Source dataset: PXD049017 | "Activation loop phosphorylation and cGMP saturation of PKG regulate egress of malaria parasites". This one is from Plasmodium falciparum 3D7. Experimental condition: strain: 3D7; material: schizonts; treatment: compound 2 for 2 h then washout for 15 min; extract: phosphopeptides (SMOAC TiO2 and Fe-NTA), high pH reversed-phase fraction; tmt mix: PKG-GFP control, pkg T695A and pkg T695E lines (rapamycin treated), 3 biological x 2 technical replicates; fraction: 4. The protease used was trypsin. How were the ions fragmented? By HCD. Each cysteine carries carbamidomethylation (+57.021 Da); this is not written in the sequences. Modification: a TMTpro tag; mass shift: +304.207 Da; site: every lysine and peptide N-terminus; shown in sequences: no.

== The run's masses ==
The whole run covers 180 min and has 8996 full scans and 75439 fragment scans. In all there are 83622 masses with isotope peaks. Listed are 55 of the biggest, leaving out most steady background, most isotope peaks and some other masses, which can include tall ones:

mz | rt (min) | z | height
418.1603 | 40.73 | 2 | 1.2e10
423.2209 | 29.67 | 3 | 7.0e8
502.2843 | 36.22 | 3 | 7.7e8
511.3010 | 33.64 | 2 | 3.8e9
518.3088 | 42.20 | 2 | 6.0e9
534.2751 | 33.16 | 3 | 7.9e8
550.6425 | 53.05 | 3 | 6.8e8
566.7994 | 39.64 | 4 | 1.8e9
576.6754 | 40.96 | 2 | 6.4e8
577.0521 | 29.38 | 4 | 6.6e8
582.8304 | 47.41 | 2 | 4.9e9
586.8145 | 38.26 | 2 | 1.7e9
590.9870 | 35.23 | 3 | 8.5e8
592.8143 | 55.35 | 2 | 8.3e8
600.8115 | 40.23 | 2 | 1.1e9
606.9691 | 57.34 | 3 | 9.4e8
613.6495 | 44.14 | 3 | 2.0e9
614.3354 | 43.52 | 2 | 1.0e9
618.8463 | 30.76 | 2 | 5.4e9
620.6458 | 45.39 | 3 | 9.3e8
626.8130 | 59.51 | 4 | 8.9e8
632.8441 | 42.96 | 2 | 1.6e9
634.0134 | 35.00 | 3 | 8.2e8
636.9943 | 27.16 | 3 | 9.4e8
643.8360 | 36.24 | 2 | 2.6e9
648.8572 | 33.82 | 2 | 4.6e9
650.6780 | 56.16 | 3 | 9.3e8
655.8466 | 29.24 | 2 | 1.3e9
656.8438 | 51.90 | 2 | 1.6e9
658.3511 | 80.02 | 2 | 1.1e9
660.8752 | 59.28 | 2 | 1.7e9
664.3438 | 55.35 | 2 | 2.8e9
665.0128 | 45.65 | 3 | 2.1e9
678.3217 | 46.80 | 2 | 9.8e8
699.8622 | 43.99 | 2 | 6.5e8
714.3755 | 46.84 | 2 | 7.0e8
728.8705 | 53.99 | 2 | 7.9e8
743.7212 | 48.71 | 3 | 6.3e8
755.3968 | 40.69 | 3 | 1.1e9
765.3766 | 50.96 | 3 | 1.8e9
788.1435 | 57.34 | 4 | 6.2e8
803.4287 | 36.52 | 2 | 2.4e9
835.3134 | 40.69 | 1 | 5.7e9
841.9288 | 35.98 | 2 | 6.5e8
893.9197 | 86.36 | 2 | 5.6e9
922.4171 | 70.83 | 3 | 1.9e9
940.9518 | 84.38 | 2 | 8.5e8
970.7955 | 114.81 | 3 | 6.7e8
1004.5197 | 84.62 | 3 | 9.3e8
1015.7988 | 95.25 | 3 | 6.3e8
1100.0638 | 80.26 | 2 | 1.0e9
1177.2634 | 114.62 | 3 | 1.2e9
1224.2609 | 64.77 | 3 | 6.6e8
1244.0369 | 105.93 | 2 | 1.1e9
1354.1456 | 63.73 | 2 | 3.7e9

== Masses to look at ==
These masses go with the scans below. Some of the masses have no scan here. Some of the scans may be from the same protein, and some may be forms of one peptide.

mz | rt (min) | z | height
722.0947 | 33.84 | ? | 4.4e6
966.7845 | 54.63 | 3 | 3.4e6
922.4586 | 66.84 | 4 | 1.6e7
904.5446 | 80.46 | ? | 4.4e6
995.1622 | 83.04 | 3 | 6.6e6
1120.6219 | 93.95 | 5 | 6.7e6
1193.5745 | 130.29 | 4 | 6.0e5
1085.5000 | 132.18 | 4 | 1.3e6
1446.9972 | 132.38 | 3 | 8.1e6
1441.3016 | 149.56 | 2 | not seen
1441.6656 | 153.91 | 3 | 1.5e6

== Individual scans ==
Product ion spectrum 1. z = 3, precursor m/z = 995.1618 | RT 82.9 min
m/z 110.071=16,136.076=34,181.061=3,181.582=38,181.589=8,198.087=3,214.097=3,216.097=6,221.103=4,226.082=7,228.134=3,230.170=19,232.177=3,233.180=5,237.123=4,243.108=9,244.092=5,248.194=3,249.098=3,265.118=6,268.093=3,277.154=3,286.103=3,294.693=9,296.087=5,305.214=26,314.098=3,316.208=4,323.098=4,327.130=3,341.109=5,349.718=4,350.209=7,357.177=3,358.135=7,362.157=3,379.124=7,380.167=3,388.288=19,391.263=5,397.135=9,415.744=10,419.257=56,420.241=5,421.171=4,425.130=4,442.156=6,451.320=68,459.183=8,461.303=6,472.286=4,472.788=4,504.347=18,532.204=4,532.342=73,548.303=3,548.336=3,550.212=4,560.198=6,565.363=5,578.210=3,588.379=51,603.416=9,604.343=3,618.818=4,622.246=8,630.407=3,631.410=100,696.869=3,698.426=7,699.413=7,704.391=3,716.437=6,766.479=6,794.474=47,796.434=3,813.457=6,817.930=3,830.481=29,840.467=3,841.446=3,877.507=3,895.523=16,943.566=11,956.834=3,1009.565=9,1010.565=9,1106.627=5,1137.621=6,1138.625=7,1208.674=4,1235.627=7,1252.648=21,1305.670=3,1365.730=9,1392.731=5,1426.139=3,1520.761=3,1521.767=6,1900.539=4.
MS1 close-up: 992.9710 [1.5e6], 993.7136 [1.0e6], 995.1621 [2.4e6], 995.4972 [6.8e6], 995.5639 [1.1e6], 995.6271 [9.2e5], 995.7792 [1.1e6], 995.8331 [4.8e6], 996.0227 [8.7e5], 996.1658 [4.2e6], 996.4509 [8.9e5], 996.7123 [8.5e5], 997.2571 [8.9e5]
Assignments: 451.320 is y1, 588.379 is y2, 294.693 is y2(2+), 716.437 is y3, 830.481 is y4, 415.744 is y4(2+), 943.566 is y5, 472.286 is y5(2+), 1106.627 is y6, 604.343 is y7(2+), 419.257 is b1, 532.342 is b2, 631.410 is b3, 794.474 is b4, 895.523 is b5, 1009.565 is b6, 1137.621 is b7, 1252.648 is b8, 1365.730 is b9, 698.426 is y3-H2O, 699.413 is y3-NH3, 350.209 is y3-NH3(2+), 813.457 is y4-NH3, 1305.670 is y8-NH3, 1520.761 is y10-H3PO4, 877.507 is b5-H2O, 1235.627 is b8-NH3, 391.263 is a1, 504.347 is a2, 603.416 is a3, 766.479 is a4, 198.087 is internal TN-H2O, 216.097 is internal TN, 228.134 is internal IN, 237.123 is internal YT-CO, 243.108 is internal NQ, 244.092 is internal QD, 265.118 is internal YT, 277.154 is internal YI, 357.177 is internal QDI, 358.135 is internal NQD, 380.167 is internal NQH, 459.183 is internal TNQD, 110.071 is imm H, 136.076 is imm Y, 305.214 is intact tag, 472.788 is y5(2+) M+1, 1010.565 is b6 M+1, 1138.625 is b7 M+1
Likeliest peptide: NIVYTNQDIES[Phospho]DTYINQHK (confidence 0.90); NIVYTNQDIESDT[Phospho]YINQHK (confidence 0.05)
The doubt is over which residue is modified.

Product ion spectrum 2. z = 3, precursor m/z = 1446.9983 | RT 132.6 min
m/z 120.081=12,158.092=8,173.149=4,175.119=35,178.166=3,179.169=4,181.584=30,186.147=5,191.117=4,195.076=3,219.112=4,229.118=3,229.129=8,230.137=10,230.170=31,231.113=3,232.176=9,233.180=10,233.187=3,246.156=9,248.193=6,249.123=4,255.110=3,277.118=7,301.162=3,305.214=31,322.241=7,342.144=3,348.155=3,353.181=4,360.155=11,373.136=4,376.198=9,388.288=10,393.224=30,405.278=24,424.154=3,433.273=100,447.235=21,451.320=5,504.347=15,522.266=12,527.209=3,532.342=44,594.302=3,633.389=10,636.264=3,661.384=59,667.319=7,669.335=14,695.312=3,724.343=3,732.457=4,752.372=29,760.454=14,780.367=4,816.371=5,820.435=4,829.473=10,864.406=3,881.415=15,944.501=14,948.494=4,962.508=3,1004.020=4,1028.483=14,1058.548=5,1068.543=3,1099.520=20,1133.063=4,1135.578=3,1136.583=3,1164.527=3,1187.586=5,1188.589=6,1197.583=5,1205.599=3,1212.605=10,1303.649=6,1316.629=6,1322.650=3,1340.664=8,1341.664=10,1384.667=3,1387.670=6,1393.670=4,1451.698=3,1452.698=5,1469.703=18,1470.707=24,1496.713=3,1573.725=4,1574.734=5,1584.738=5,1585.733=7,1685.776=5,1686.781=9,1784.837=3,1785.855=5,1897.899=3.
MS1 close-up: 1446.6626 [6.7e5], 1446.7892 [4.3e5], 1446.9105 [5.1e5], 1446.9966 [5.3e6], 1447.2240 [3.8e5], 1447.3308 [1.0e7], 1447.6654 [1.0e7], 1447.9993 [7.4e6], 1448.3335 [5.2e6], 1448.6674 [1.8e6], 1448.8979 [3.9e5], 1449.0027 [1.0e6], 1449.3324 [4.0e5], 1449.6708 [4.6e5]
Assignments: 175.119 is y1, 246.156 is y2, 393.224 is y3, 522.266 is y4, 669.335 is y5, 816.371 is y6, 433.273 is b1, 532.342 is b2, 661.384 is b3, 760.454 is b4, 158.092 is y1-NH3, 229.129 is y2-NH3, 376.198 is y3-NH3, 752.372 is y6-CH4SO, 881.415 is y7-CH4SO, 1028.483 is y8-CH4SO, 1099.520 is y9-CH4SO, 1212.605 is y10-CH4SO, 1340.664 is y11-CH4SO, 1469.703 is y12-CH4SO, 1584.738 is y13-CH4SO, 1685.776 is y14-CH4SO, 1784.837 is y15-CH4SO, 829.473 is b5-H3PO4, 944.501 is b6-H3PO4, 1058.548 is b7-H3PO4, 1187.586 is b8-H3PO4, 1316.629 is b9-H3PO4, 1387.670 is b10-H3PO4, 1573.725 is b12-H3PO4, 405.278 is a1, 504.347 is a2, 633.389 is a3, 732.457 is a4, 191.117 is internal AF-CO, 219.112 is internal AF, 229.118 is internal VE, 249.123 is internal FE-CO, 277.118 is internal FE, 348.155 is internal AFE, 373.136 is internal NEE, 424.154 is internal FEM[Oxidation], 820.435 is internal KEEE, 120.081 is imm F, 305.214 is intact tag, 1188.589 is b8-H3PO4 M+1, 1341.664 is y11-CH4SO M+1, 1470.707 is y12-CH4SO M+1, 1574.734 is b12-H3PO4 M+1, 1585.733 is y13-CH4SO M+1, 1686.781 is y14-CH4SO M+1, 1785.855 is y15-CH4SO M+1
Likeliest peptide: QVEVS[Phospho]DNEEAADKEEEVTDEQLAFEM[Oxidation]FEFAR (confidence 0.98)

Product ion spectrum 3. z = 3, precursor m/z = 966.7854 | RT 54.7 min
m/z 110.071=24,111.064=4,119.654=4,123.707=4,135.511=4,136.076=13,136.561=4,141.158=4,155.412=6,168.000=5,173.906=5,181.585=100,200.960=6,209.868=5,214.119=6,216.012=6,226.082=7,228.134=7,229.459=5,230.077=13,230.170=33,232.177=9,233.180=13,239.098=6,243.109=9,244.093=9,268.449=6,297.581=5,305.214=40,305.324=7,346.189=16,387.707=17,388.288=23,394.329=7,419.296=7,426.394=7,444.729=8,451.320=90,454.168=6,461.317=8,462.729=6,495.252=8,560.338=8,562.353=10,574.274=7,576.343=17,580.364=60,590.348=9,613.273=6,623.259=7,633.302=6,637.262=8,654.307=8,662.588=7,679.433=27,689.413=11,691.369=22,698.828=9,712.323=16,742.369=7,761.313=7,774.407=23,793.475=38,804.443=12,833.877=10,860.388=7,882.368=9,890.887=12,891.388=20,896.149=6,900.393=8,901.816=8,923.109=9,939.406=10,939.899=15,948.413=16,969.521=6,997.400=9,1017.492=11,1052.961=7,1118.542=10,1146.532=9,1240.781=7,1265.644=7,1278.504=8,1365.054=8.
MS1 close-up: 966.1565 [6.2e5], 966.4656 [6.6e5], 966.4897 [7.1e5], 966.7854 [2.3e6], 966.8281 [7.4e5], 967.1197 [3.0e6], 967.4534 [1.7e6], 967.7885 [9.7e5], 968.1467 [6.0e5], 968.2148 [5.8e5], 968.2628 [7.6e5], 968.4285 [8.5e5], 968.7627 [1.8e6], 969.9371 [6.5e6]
Assignments: 451.320 is y1, 580.364 is y2, 679.433 is y3, 793.475 is y4, 461.317 is b1, 576.343 is b2, 691.369 is b3, 346.189 is b3(2+), 761.313 is b9(2+), 882.368 is b11(2+), 562.353 is y2-H2O, 774.407 is b4-H3PO4, 387.707 is b4-H3PO4(2+), 444.729 is b5-H3PO4(2+), 1017.492 is b6-H3PO4, 1146.532 is b7-H3PO4, 712.323 is b9-H3PO4(2+), 890.887 is b12-H3PO4(2+), 136.076 is imm Y, 305.214 is intact tag, 891.388 is b12-H3PO4(2+) M+1
Likeliest peptide: RDDT[Phospho]NEEYNQNDNINVEK (confidence 0.99)

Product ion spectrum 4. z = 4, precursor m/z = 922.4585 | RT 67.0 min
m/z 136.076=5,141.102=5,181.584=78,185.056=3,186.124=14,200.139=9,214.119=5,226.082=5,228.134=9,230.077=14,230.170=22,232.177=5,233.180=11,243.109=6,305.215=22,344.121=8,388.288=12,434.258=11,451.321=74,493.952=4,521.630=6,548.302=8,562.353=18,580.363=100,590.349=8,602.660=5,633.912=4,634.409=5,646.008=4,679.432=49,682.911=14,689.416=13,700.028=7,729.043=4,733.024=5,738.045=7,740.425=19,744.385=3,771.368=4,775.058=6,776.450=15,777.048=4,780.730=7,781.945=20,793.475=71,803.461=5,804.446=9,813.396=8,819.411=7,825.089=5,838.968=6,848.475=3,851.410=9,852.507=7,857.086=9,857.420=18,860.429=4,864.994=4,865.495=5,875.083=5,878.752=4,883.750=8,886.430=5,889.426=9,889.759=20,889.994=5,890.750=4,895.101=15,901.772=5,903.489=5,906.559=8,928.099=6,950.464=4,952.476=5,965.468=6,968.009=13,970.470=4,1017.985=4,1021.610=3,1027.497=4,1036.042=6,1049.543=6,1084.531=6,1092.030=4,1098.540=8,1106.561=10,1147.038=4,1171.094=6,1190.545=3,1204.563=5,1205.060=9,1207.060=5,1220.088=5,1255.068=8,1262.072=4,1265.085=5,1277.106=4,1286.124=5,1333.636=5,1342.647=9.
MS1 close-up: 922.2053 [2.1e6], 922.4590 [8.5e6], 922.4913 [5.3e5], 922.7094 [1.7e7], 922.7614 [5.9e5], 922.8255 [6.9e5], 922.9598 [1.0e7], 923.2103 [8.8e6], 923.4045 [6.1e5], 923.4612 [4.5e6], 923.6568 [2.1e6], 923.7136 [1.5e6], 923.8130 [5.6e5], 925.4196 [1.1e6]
Compared with scan 3, this peptide measures about 788.47 Da heavier. Recurring here: that scan's y1, y2, y3 and y4. Shifted by that mass, divided by the ion's charge: scan 3's b3(2+) to 740.425 (b7(2+) here).
Assignments: 451.321 is y1, 580.363 is y2, 679.432 is y3, 793.475 is y4, 906.559 is y5, 434.258 is b1, 548.302 is b2, 682.911 is b6(2+), 740.425 is b7(2+), 493.952 is b7(3+), 952.476 is b10(2+), 813.396 is b14(3+), 851.410 is b15(3+), 562.353 is y2-H2O, 776.450 is y4-NH3, 819.411 is y11-NH3(2+), 781.945 is b8-H3PO4(2+), 838.968 is b9-H3PO4(2+), 903.489 is b10-H3PO4(2+), 968.009 is b11-H3PO4(2+), 1049.543 is b12-H3PO4(2+), 1106.561 is b13-H3PO4(2+), 1147.038 is b13-NH3(2+), 186.124 is internal NV-CO, 200.139 is internal NI-CO, 214.119 is internal NV, 228.134 is internal NI, 230.077 is internal ND, 243.109 is internal NQ, 344.121 is internal NDN, 136.076 is imm Y, 305.215 is intact tag
Likeliest peptide: ENIKRDDT[Phospho]NEEYNQNDNINVEK (confidence 0.99)

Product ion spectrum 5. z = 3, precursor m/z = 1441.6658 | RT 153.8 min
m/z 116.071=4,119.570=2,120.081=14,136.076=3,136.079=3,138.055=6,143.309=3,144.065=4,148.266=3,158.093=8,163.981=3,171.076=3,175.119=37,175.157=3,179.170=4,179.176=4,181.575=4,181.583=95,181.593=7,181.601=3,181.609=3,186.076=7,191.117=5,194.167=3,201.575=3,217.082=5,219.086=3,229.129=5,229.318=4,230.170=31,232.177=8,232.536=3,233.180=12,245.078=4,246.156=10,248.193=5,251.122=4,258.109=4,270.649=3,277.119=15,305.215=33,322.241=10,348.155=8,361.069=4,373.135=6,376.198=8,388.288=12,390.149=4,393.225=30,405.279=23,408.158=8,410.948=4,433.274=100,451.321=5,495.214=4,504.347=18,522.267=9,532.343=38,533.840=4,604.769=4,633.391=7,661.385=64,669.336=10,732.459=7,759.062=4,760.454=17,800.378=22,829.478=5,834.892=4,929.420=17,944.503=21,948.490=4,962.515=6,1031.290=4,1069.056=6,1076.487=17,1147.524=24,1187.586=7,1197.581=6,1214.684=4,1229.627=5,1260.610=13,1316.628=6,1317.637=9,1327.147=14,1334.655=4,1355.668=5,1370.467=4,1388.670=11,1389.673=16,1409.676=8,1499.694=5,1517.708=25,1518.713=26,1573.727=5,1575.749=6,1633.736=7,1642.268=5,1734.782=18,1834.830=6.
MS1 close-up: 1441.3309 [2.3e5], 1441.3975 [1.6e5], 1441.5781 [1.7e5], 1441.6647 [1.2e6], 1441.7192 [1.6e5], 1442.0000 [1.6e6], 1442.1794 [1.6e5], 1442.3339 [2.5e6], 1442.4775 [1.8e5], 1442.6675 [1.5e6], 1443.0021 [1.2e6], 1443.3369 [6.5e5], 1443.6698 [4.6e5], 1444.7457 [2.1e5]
Against scan 2, this peptide measures about 16.00 Da lighter. Shared peaks include scan 2's b2, b3, b4, y1, y2, y3, y4 and y5. Shifted by that mass: that scan's y6 to 800.378.
Assignments: 175.119 is y1, 246.156 is y2, 393.225 is y3, 522.267 is y4, 669.336 is y5, 800.378 is y6, 929.420 is y7, 1076.487 is y8, 1147.524 is y9, 1260.610 is y10, 1388.670 is y11, 1517.708 is y12, 433.274 is b1, 532.343 is b2, 661.385 is b3, 760.454 is b4, 158.093 is y1-NH3, 229.129 is y2-NH3, 376.198 is y3-NH3, 1499.694 is y12-H2O, 1317.637 is y19-H2O(2+), 829.478 is b5-H3PO4, 944.503 is b6-H3PO4, 1187.586 is b8-H3PO4, 1316.628 is b9-H3PO4, 1573.727 is b12-H3PO4, 405.279 is a1, 504.347 is a2, 633.391 is a3, 732.459 is a4, 217.082 is internal TD, 245.078 is internal DE, 258.109 is internal EQ, 277.119 is internal FE, 348.155 is internal AFE, 373.135 is internal NEE, 390.149 is internal FEM-H2O, 408.158 is internal FEM, 120.081 is imm F, 305.215 is intact tag, 1389.673 is y11 M+1, 1518.713 is y12 M+1
Likeliest peptide: QVEVS[Phospho]DNEEAADKEEEVTDEQLAFEMFEFAR (confidence 0.50); QVEVSDNEEAADKEEEVT[Phospho]DEQLAFEMFEFAR (confidence 0.50)
The doubt is over which residue is modified.

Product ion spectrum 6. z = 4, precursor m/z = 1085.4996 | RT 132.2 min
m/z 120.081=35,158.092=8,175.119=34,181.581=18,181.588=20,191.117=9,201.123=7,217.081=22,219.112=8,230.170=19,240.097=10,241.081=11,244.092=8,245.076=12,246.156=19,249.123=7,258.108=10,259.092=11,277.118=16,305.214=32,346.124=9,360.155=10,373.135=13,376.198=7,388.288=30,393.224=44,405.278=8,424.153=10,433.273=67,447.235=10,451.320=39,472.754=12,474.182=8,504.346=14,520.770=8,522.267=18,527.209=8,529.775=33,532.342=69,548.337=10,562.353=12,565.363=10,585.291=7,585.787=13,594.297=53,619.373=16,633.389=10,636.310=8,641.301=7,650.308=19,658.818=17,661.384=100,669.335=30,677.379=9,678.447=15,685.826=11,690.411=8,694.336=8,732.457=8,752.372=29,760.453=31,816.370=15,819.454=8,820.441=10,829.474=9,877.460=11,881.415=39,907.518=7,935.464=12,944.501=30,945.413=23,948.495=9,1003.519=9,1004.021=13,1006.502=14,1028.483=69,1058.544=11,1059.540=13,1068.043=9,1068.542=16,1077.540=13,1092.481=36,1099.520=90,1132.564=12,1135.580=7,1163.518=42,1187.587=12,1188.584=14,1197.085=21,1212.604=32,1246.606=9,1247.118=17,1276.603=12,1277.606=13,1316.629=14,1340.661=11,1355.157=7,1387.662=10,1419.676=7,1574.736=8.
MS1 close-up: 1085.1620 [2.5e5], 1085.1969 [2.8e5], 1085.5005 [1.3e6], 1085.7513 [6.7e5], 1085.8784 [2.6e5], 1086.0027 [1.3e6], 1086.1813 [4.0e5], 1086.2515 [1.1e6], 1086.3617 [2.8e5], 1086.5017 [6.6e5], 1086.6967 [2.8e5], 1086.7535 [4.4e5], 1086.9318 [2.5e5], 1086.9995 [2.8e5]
Same neutral mass as scan 2, in a different charge state and at about the same time. Shared peaks include scan 2's b3, b4, y1, y2, y3, y4, y5 and y6.
Assignments: 175.119 is y1, 246.156 is y2, 393.224 is y3, 522.267 is y4, 669.335 is y5, 816.370 is y6, 945.413 is y7, 1092.481 is y8, 1163.518 is y9, 1276.603 is y10, 433.273 is b1, 532.342 is b2, 661.384 is b3, 760.453 is b4, 158.092 is y1-NH3, 376.198 is y3-NH3, 752.372 is y6-CH4SO, 881.415 is y7-CH4SO, 1028.483 is y8-CH4SO, 1099.520 is y9-CH4SO, 1212.604 is y10-CH4SO, 1340.661 is y11-CH4SO, 829.474 is b5-H3PO4, 944.501 is b6-H3PO4, 1058.544 is b7-H3PO4, 1187.587 is b8-H3PO4, 1316.629 is b9-H3PO4, 1387.662 is b10-H3PO4, 1003.519 is b13-H3PO4(2+), 1068.043 is b14-H3PO4(2+), 1132.564 is b15-H3PO4(2+), 1197.085 is b16-H3PO4(2+), 1246.606 is b17-H3PO4(2+), 405.278 is a1, 504.346 is a2, 633.389 is a3, 732.457 is a4, 191.117 is internal AF-CO, 201.123 is internal VT, 217.081 is internal TD, 219.112 is internal AF, 240.097 is internal EQ-H2O, 241.081 is internal EE-H2O, 244.092 is internal NE, 245.076 is internal DE, 249.123 is internal FE-CO, 258.108 is internal EQ, 259.092 is internal EE, 277.118 is internal FE, 346.124 is internal TDE, 373.135 is internal NEE, 424.153 is internal FEM[Oxidation], 474.182 is internal TDEQ, 548.337 is internal DK, 562.353 is internal KE, 619.373 is internal ADK, 677.379 is internal DKE, 690.411 is internal AADK, 820.441 is internal KEEE, 120.081 is imm F, 305.214 is intact tag, 1004.021 is b13-H3PO4(2+) M+1, 1059.540 is b7-H3PO4 M+1, 1068.542 is b14-H3PO4(2+) M+1, 1188.584 is b8-H3PO4 M+1, 1247.118 is b17-H3PO4(2+) M+1, 1277.606 is y10 M+1
Likeliest peptide: QVEVS[Phospho]DNEEAADKEEEVTDEQLAFEM[Oxidation]FEFAR (confidence 0.99)

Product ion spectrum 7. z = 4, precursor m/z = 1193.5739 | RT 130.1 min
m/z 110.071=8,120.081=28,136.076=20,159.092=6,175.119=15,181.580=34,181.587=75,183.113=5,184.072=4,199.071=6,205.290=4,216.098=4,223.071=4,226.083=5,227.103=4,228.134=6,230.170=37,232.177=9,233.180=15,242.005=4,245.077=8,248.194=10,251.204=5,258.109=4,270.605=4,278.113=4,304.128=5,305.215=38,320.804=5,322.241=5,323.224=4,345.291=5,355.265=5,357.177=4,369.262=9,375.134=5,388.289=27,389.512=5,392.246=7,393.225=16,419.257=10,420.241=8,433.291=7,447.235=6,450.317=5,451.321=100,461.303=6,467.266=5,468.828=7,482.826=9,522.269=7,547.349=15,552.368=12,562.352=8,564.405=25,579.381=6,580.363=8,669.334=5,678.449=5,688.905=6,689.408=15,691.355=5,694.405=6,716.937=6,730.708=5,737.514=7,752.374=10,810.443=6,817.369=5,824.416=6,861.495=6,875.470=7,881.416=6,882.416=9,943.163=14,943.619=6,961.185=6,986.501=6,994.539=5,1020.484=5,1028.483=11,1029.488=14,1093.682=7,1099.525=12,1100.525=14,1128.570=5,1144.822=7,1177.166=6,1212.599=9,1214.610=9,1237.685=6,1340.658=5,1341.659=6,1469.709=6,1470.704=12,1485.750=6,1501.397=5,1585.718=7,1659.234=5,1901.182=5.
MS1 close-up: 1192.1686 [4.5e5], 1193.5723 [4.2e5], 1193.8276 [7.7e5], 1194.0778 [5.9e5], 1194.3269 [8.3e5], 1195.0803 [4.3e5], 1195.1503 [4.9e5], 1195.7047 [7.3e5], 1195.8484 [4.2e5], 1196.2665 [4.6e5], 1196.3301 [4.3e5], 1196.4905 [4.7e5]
Against scan 2, the neutral mass is about 432.29 Da heavier. The peaks in common include that scan's y1, y3, y4 and y5. Moved by the same mass: that scan's b3 to 1093.682 (b4 here).
Assignments: 175.119 is y1, 393.225 is y3, 522.269 is y4, 669.334 is y5, 737.514 is b1, 369.262 is b1(2+), 433.291 is b2(2+), 482.826 is b3(2+), 1093.682 is b4, 547.349 is b4(2+), 752.374 is y6-CH4SO, 881.416 is y7-CH4SO, 1028.483 is y8-CH4SO, 1099.525 is y9-CH4SO, 1212.599 is y10-CH4SO, 1340.658 is y11-CH4SO, 1469.709 is y12-CH4SO, 688.905 is b7-H3PO4(2+), 810.443 is b9-H3PO4(2+), 120.081 is imm F, 305.215 is intact tag, 1029.488 is y8-CH4SO M+1, 1100.525 is y9-CH4SO M+1, 1341.659 is y11-CH4SO M+1
Likeliest peptide: KQVEVS[Phospho]DNEEAADKEEEVTDEQLAFEM[Oxidation]FEFAR (confidence 0.90)

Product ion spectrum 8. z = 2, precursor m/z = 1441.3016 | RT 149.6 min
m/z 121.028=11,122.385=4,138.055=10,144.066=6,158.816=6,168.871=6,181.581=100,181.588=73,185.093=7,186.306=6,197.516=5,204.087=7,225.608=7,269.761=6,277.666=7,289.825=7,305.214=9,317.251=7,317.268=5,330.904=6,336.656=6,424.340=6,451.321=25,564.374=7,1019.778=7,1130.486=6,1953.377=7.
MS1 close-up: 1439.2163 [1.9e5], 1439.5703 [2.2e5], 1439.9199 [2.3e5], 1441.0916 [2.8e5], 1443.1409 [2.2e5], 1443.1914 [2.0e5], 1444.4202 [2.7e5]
Assignments: none
Likeliest peptide: no peptide assigned

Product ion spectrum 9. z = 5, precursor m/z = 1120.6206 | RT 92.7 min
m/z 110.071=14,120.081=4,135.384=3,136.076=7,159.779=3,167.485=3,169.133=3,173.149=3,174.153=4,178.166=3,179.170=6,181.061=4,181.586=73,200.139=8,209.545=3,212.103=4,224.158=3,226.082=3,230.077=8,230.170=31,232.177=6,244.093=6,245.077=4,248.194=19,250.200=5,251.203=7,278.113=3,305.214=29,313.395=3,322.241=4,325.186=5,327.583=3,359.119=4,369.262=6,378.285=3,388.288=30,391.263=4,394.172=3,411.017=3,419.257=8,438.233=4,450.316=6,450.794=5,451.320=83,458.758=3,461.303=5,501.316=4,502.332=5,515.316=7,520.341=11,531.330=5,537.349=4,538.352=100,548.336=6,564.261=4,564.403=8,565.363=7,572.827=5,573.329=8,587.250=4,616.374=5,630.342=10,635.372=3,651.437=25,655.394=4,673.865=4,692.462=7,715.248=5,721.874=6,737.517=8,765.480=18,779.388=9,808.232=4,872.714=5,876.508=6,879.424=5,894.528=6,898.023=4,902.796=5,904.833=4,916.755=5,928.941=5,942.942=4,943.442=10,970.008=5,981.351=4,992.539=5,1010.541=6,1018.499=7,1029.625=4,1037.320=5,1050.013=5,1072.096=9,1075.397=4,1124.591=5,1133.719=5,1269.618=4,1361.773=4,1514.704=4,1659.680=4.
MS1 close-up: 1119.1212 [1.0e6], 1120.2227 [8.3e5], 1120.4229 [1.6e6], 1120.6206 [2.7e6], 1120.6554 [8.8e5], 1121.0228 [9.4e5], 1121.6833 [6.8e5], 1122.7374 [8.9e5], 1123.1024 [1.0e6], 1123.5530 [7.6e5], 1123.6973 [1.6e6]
Assignments: none
Likeliest peptide: no peptide assigned

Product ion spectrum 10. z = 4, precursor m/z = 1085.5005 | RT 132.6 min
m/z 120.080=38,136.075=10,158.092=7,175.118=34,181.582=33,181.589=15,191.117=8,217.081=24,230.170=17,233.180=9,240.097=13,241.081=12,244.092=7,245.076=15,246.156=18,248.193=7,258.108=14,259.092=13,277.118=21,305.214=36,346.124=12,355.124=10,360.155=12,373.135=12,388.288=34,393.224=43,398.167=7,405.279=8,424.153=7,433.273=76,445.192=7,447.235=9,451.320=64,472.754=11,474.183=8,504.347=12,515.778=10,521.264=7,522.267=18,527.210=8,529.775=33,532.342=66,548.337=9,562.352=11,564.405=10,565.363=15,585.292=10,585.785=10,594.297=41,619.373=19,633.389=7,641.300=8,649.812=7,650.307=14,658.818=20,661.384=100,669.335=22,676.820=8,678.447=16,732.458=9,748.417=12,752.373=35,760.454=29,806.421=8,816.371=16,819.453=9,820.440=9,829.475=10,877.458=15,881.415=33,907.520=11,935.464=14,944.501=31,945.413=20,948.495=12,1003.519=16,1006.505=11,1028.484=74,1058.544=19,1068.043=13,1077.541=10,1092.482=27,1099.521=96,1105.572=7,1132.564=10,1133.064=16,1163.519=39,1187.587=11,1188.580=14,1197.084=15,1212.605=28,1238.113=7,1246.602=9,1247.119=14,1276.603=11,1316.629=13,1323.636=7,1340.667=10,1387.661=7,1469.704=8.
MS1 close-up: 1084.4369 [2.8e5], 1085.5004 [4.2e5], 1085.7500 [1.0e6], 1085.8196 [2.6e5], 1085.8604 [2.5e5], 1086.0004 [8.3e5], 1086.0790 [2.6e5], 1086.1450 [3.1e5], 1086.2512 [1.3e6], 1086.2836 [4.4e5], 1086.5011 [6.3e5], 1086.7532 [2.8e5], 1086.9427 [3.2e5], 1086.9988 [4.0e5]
The same neutral mass as scan 2, in a different charge state and at about the same time. Shared peaks include scan 2's b3, b4, y1, y2, y3, y4, y5 and y6.
Assignments: 175.118 is y1, 246.156 is y2, 393.224 is y3, 522.267 is y4, 669.335 is y5, 816.371 is y6, 945.413 is y7, 1092.482 is y8, 1163.519 is y9, 1276.603 is y10, 433.273 is b1, 532.342 is b2, 661.384 is b3, 760.454 is b4, 158.092 is y1-NH3, 752.373 is y6-CH4SO, 881.415 is y7-CH4SO, 1028.484 is y8-CH4SO, 1099.521 is y9-CH4SO, 1212.605 is y10-CH4SO, 1340.667 is y11-CH4SO, 1469.704 is y12-CH4SO, 829.475 is b5-H3PO4, 944.501 is b6-H3PO4, 1058.544 is b7-H3PO4, 1187.587 is b8-H3PO4, 1316.629 is b9-H3PO4, 1387.661 is b10-H3PO4, 1003.519 is b13-H3PO4(2+), 1068.043 is b14-H3PO4(2+), 1132.564 is b15-H3PO4(2+), 1197.084 is b16-H3PO4(2+), 405.279 is a1, 504.347 is a2, 633.389 is a3, 732.458 is a4, 258.108 is internal AAD, 346.124 is internal TDE, 355.124 is internal NEE-H2O, 373.135 is internal NEE, 424.153 is internal FEM[Oxidation], 445.192 is internal EVTD, 474.183 is internal TDEQ, 619.373 is internal ADK, 748.417 is internal ADKE, 806.421 is internal DKEE, 820.440 is internal KEEE, 120.080 is imm F, 305.214 is intact tag, 1133.064 is b15-H3PO4(2+) M+1, 1188.580 is b8-H3PO4 M+1
Likeliest peptide: QVEVS[Phospho]DNEEAADKEEEVTDEQLAFEM[Oxidation]FEFAR (confidence 0.99)

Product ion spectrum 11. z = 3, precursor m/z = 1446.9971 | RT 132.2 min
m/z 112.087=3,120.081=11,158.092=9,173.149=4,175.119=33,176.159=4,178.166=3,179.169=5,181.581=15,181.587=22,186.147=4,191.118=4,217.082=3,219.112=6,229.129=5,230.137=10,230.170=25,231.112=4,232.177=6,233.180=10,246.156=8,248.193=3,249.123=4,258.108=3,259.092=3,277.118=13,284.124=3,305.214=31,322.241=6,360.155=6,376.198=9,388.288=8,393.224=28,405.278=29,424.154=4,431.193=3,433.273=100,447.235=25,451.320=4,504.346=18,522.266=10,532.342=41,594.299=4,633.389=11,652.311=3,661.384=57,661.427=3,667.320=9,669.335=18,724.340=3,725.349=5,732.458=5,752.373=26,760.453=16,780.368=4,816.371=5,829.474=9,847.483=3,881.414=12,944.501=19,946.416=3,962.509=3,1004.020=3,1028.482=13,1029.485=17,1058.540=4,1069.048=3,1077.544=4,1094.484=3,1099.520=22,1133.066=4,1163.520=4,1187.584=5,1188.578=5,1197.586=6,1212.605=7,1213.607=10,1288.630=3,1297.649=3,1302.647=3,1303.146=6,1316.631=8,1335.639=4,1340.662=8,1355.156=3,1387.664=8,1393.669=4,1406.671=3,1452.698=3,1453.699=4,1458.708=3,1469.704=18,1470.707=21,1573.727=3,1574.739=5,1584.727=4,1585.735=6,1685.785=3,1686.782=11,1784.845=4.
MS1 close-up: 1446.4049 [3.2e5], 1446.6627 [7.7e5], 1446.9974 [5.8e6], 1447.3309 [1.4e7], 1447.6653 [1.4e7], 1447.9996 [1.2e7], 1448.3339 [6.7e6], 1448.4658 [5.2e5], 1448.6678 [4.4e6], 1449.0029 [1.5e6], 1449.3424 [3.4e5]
The same neutral mass as scan 6, in a different charge state and at about the same time. Recurring here: scan 6's b4, y1, y2, y3, y4, y5, y6 and y9.
Assignments: 175.119 is y1, 246.156 is y2, 393.224 is y3, 522.266 is y4, 669.335 is y5, 816.371 is y6, 1163.520 is y9, 433.273 is b1, 532.342 is b2, 661.384 is b3, 760.453 is b4, 158.092 is y1-NH3, 229.129 is y2-NH3, 376.198 is y3-NH3, 652.311 is y5-NH3, 752.373 is y6-CH4SO, 881.414 is y7-CH4SO, 1028.482 is y8-CH4SO, 1099.520 is y9-CH4SO, 1212.605 is y10-CH4SO, 1340.662 is y11-CH4SO, 1469.704 is y12-CH4SO, 1584.727 is y13-CH4SO, 1685.785 is y14-CH4SO, 1784.845 is y15-CH4SO, 829.474 is b5-H3PO4, 944.501 is b6-H3PO4, 1058.540 is b7-H3PO4, 1187.584 is b8-H3PO4, 1316.631 is b9-H3PO4, 1387.664 is b10-H3PO4, 1458.708 is b11-H3PO4, 1573.727 is b12-H3PO4, 405.278 is a1, 504.346 is a2, 633.389 is a3, 732.458 is a4, 191.118 is internal AF-CO, 217.082 is internal TD, 219.112 is internal AF, 249.123 is internal FE-CO, 258.108 is internal EQ, 259.092 is internal EE, 277.118 is internal FE, 424.154 is internal FEM[Oxidation], 112.087 is imm R-NH3, 120.081 is imm F, 305.214 is intact tag, 1188.578 is b8-H3PO4 M+1, 1213.607 is y10-CH4SO M+1, 1470.707 is y12-CH4SO M+1, 1574.739 is b12-H3PO4 M+1, 1585.735 is y13-CH4SO M+1
Likeliest peptide: QVEVS[Phospho]DNEEAADKEEEVTDEQLAFEM[Oxidation]FEFAR (confidence 0.99)

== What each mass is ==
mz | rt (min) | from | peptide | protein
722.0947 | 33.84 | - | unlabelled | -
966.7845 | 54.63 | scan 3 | RDDT[Phospho]NEEYNQNDNINVEK | Ubiquitin-conjugating enzyme E2, putative (Q8I4Z3)
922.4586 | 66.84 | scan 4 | ENIKRDDT[Phospho]NEEYNQNDNINVEK | Ubiquitin-conjugating enzyme E2, putative (Q8I4Z3)
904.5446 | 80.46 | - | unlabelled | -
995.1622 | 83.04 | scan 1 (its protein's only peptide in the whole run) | NIVYTNQDIES[Phospho]DTYINQHK (site uncertain) | aminodeoxychorismate synthase (Q8I2T0) (rests on one peptide)
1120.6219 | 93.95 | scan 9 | unlabelled | -
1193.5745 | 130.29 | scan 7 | KQVEVS[Phospho]DNEEAADKEEEVTDEQLAFEM[Oxidation]FEFAR | Tetratricopeptide repeat protein, putative (Q8I5Y9)
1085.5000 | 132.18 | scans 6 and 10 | QVEVS[Phospho]DNEEAADKEEEVTDEQLAFEM[Oxidation]FEFAR | Tetratricopeptide repeat protein, putative (Q8I5Y9)
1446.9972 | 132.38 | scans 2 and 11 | QVEVS[Phospho]DNEEAADKEEEVTDEQLAFEM[Oxidation]FEFAR | Tetratricopeptide repeat protein, putative (Q8I5Y9)
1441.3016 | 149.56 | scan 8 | unlabelled | -
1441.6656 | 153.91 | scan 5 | QVEVS[Phospho]DNEEAADKEEEVTDEQLAFEMFEFAR (site uncertain) | Tetratricopeptide repeat protein, putative (Q8I5Y9)

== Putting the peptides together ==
- Scans 2, 5, 6, 7, 10 and 11: 2 peptides of Tetratricopeptide repeat protein, putative (PF3D7_1205600, Q8I5Y9). These scans cover residues 106-137 of its 333 residues.
- Scans 3 and 4: 2 peptides of Ubiquitin-conjugating enzyme E2, putative (PF3D7_1243700, Q8I4Z3). These scans cover residues 430-451 of its 465 residues.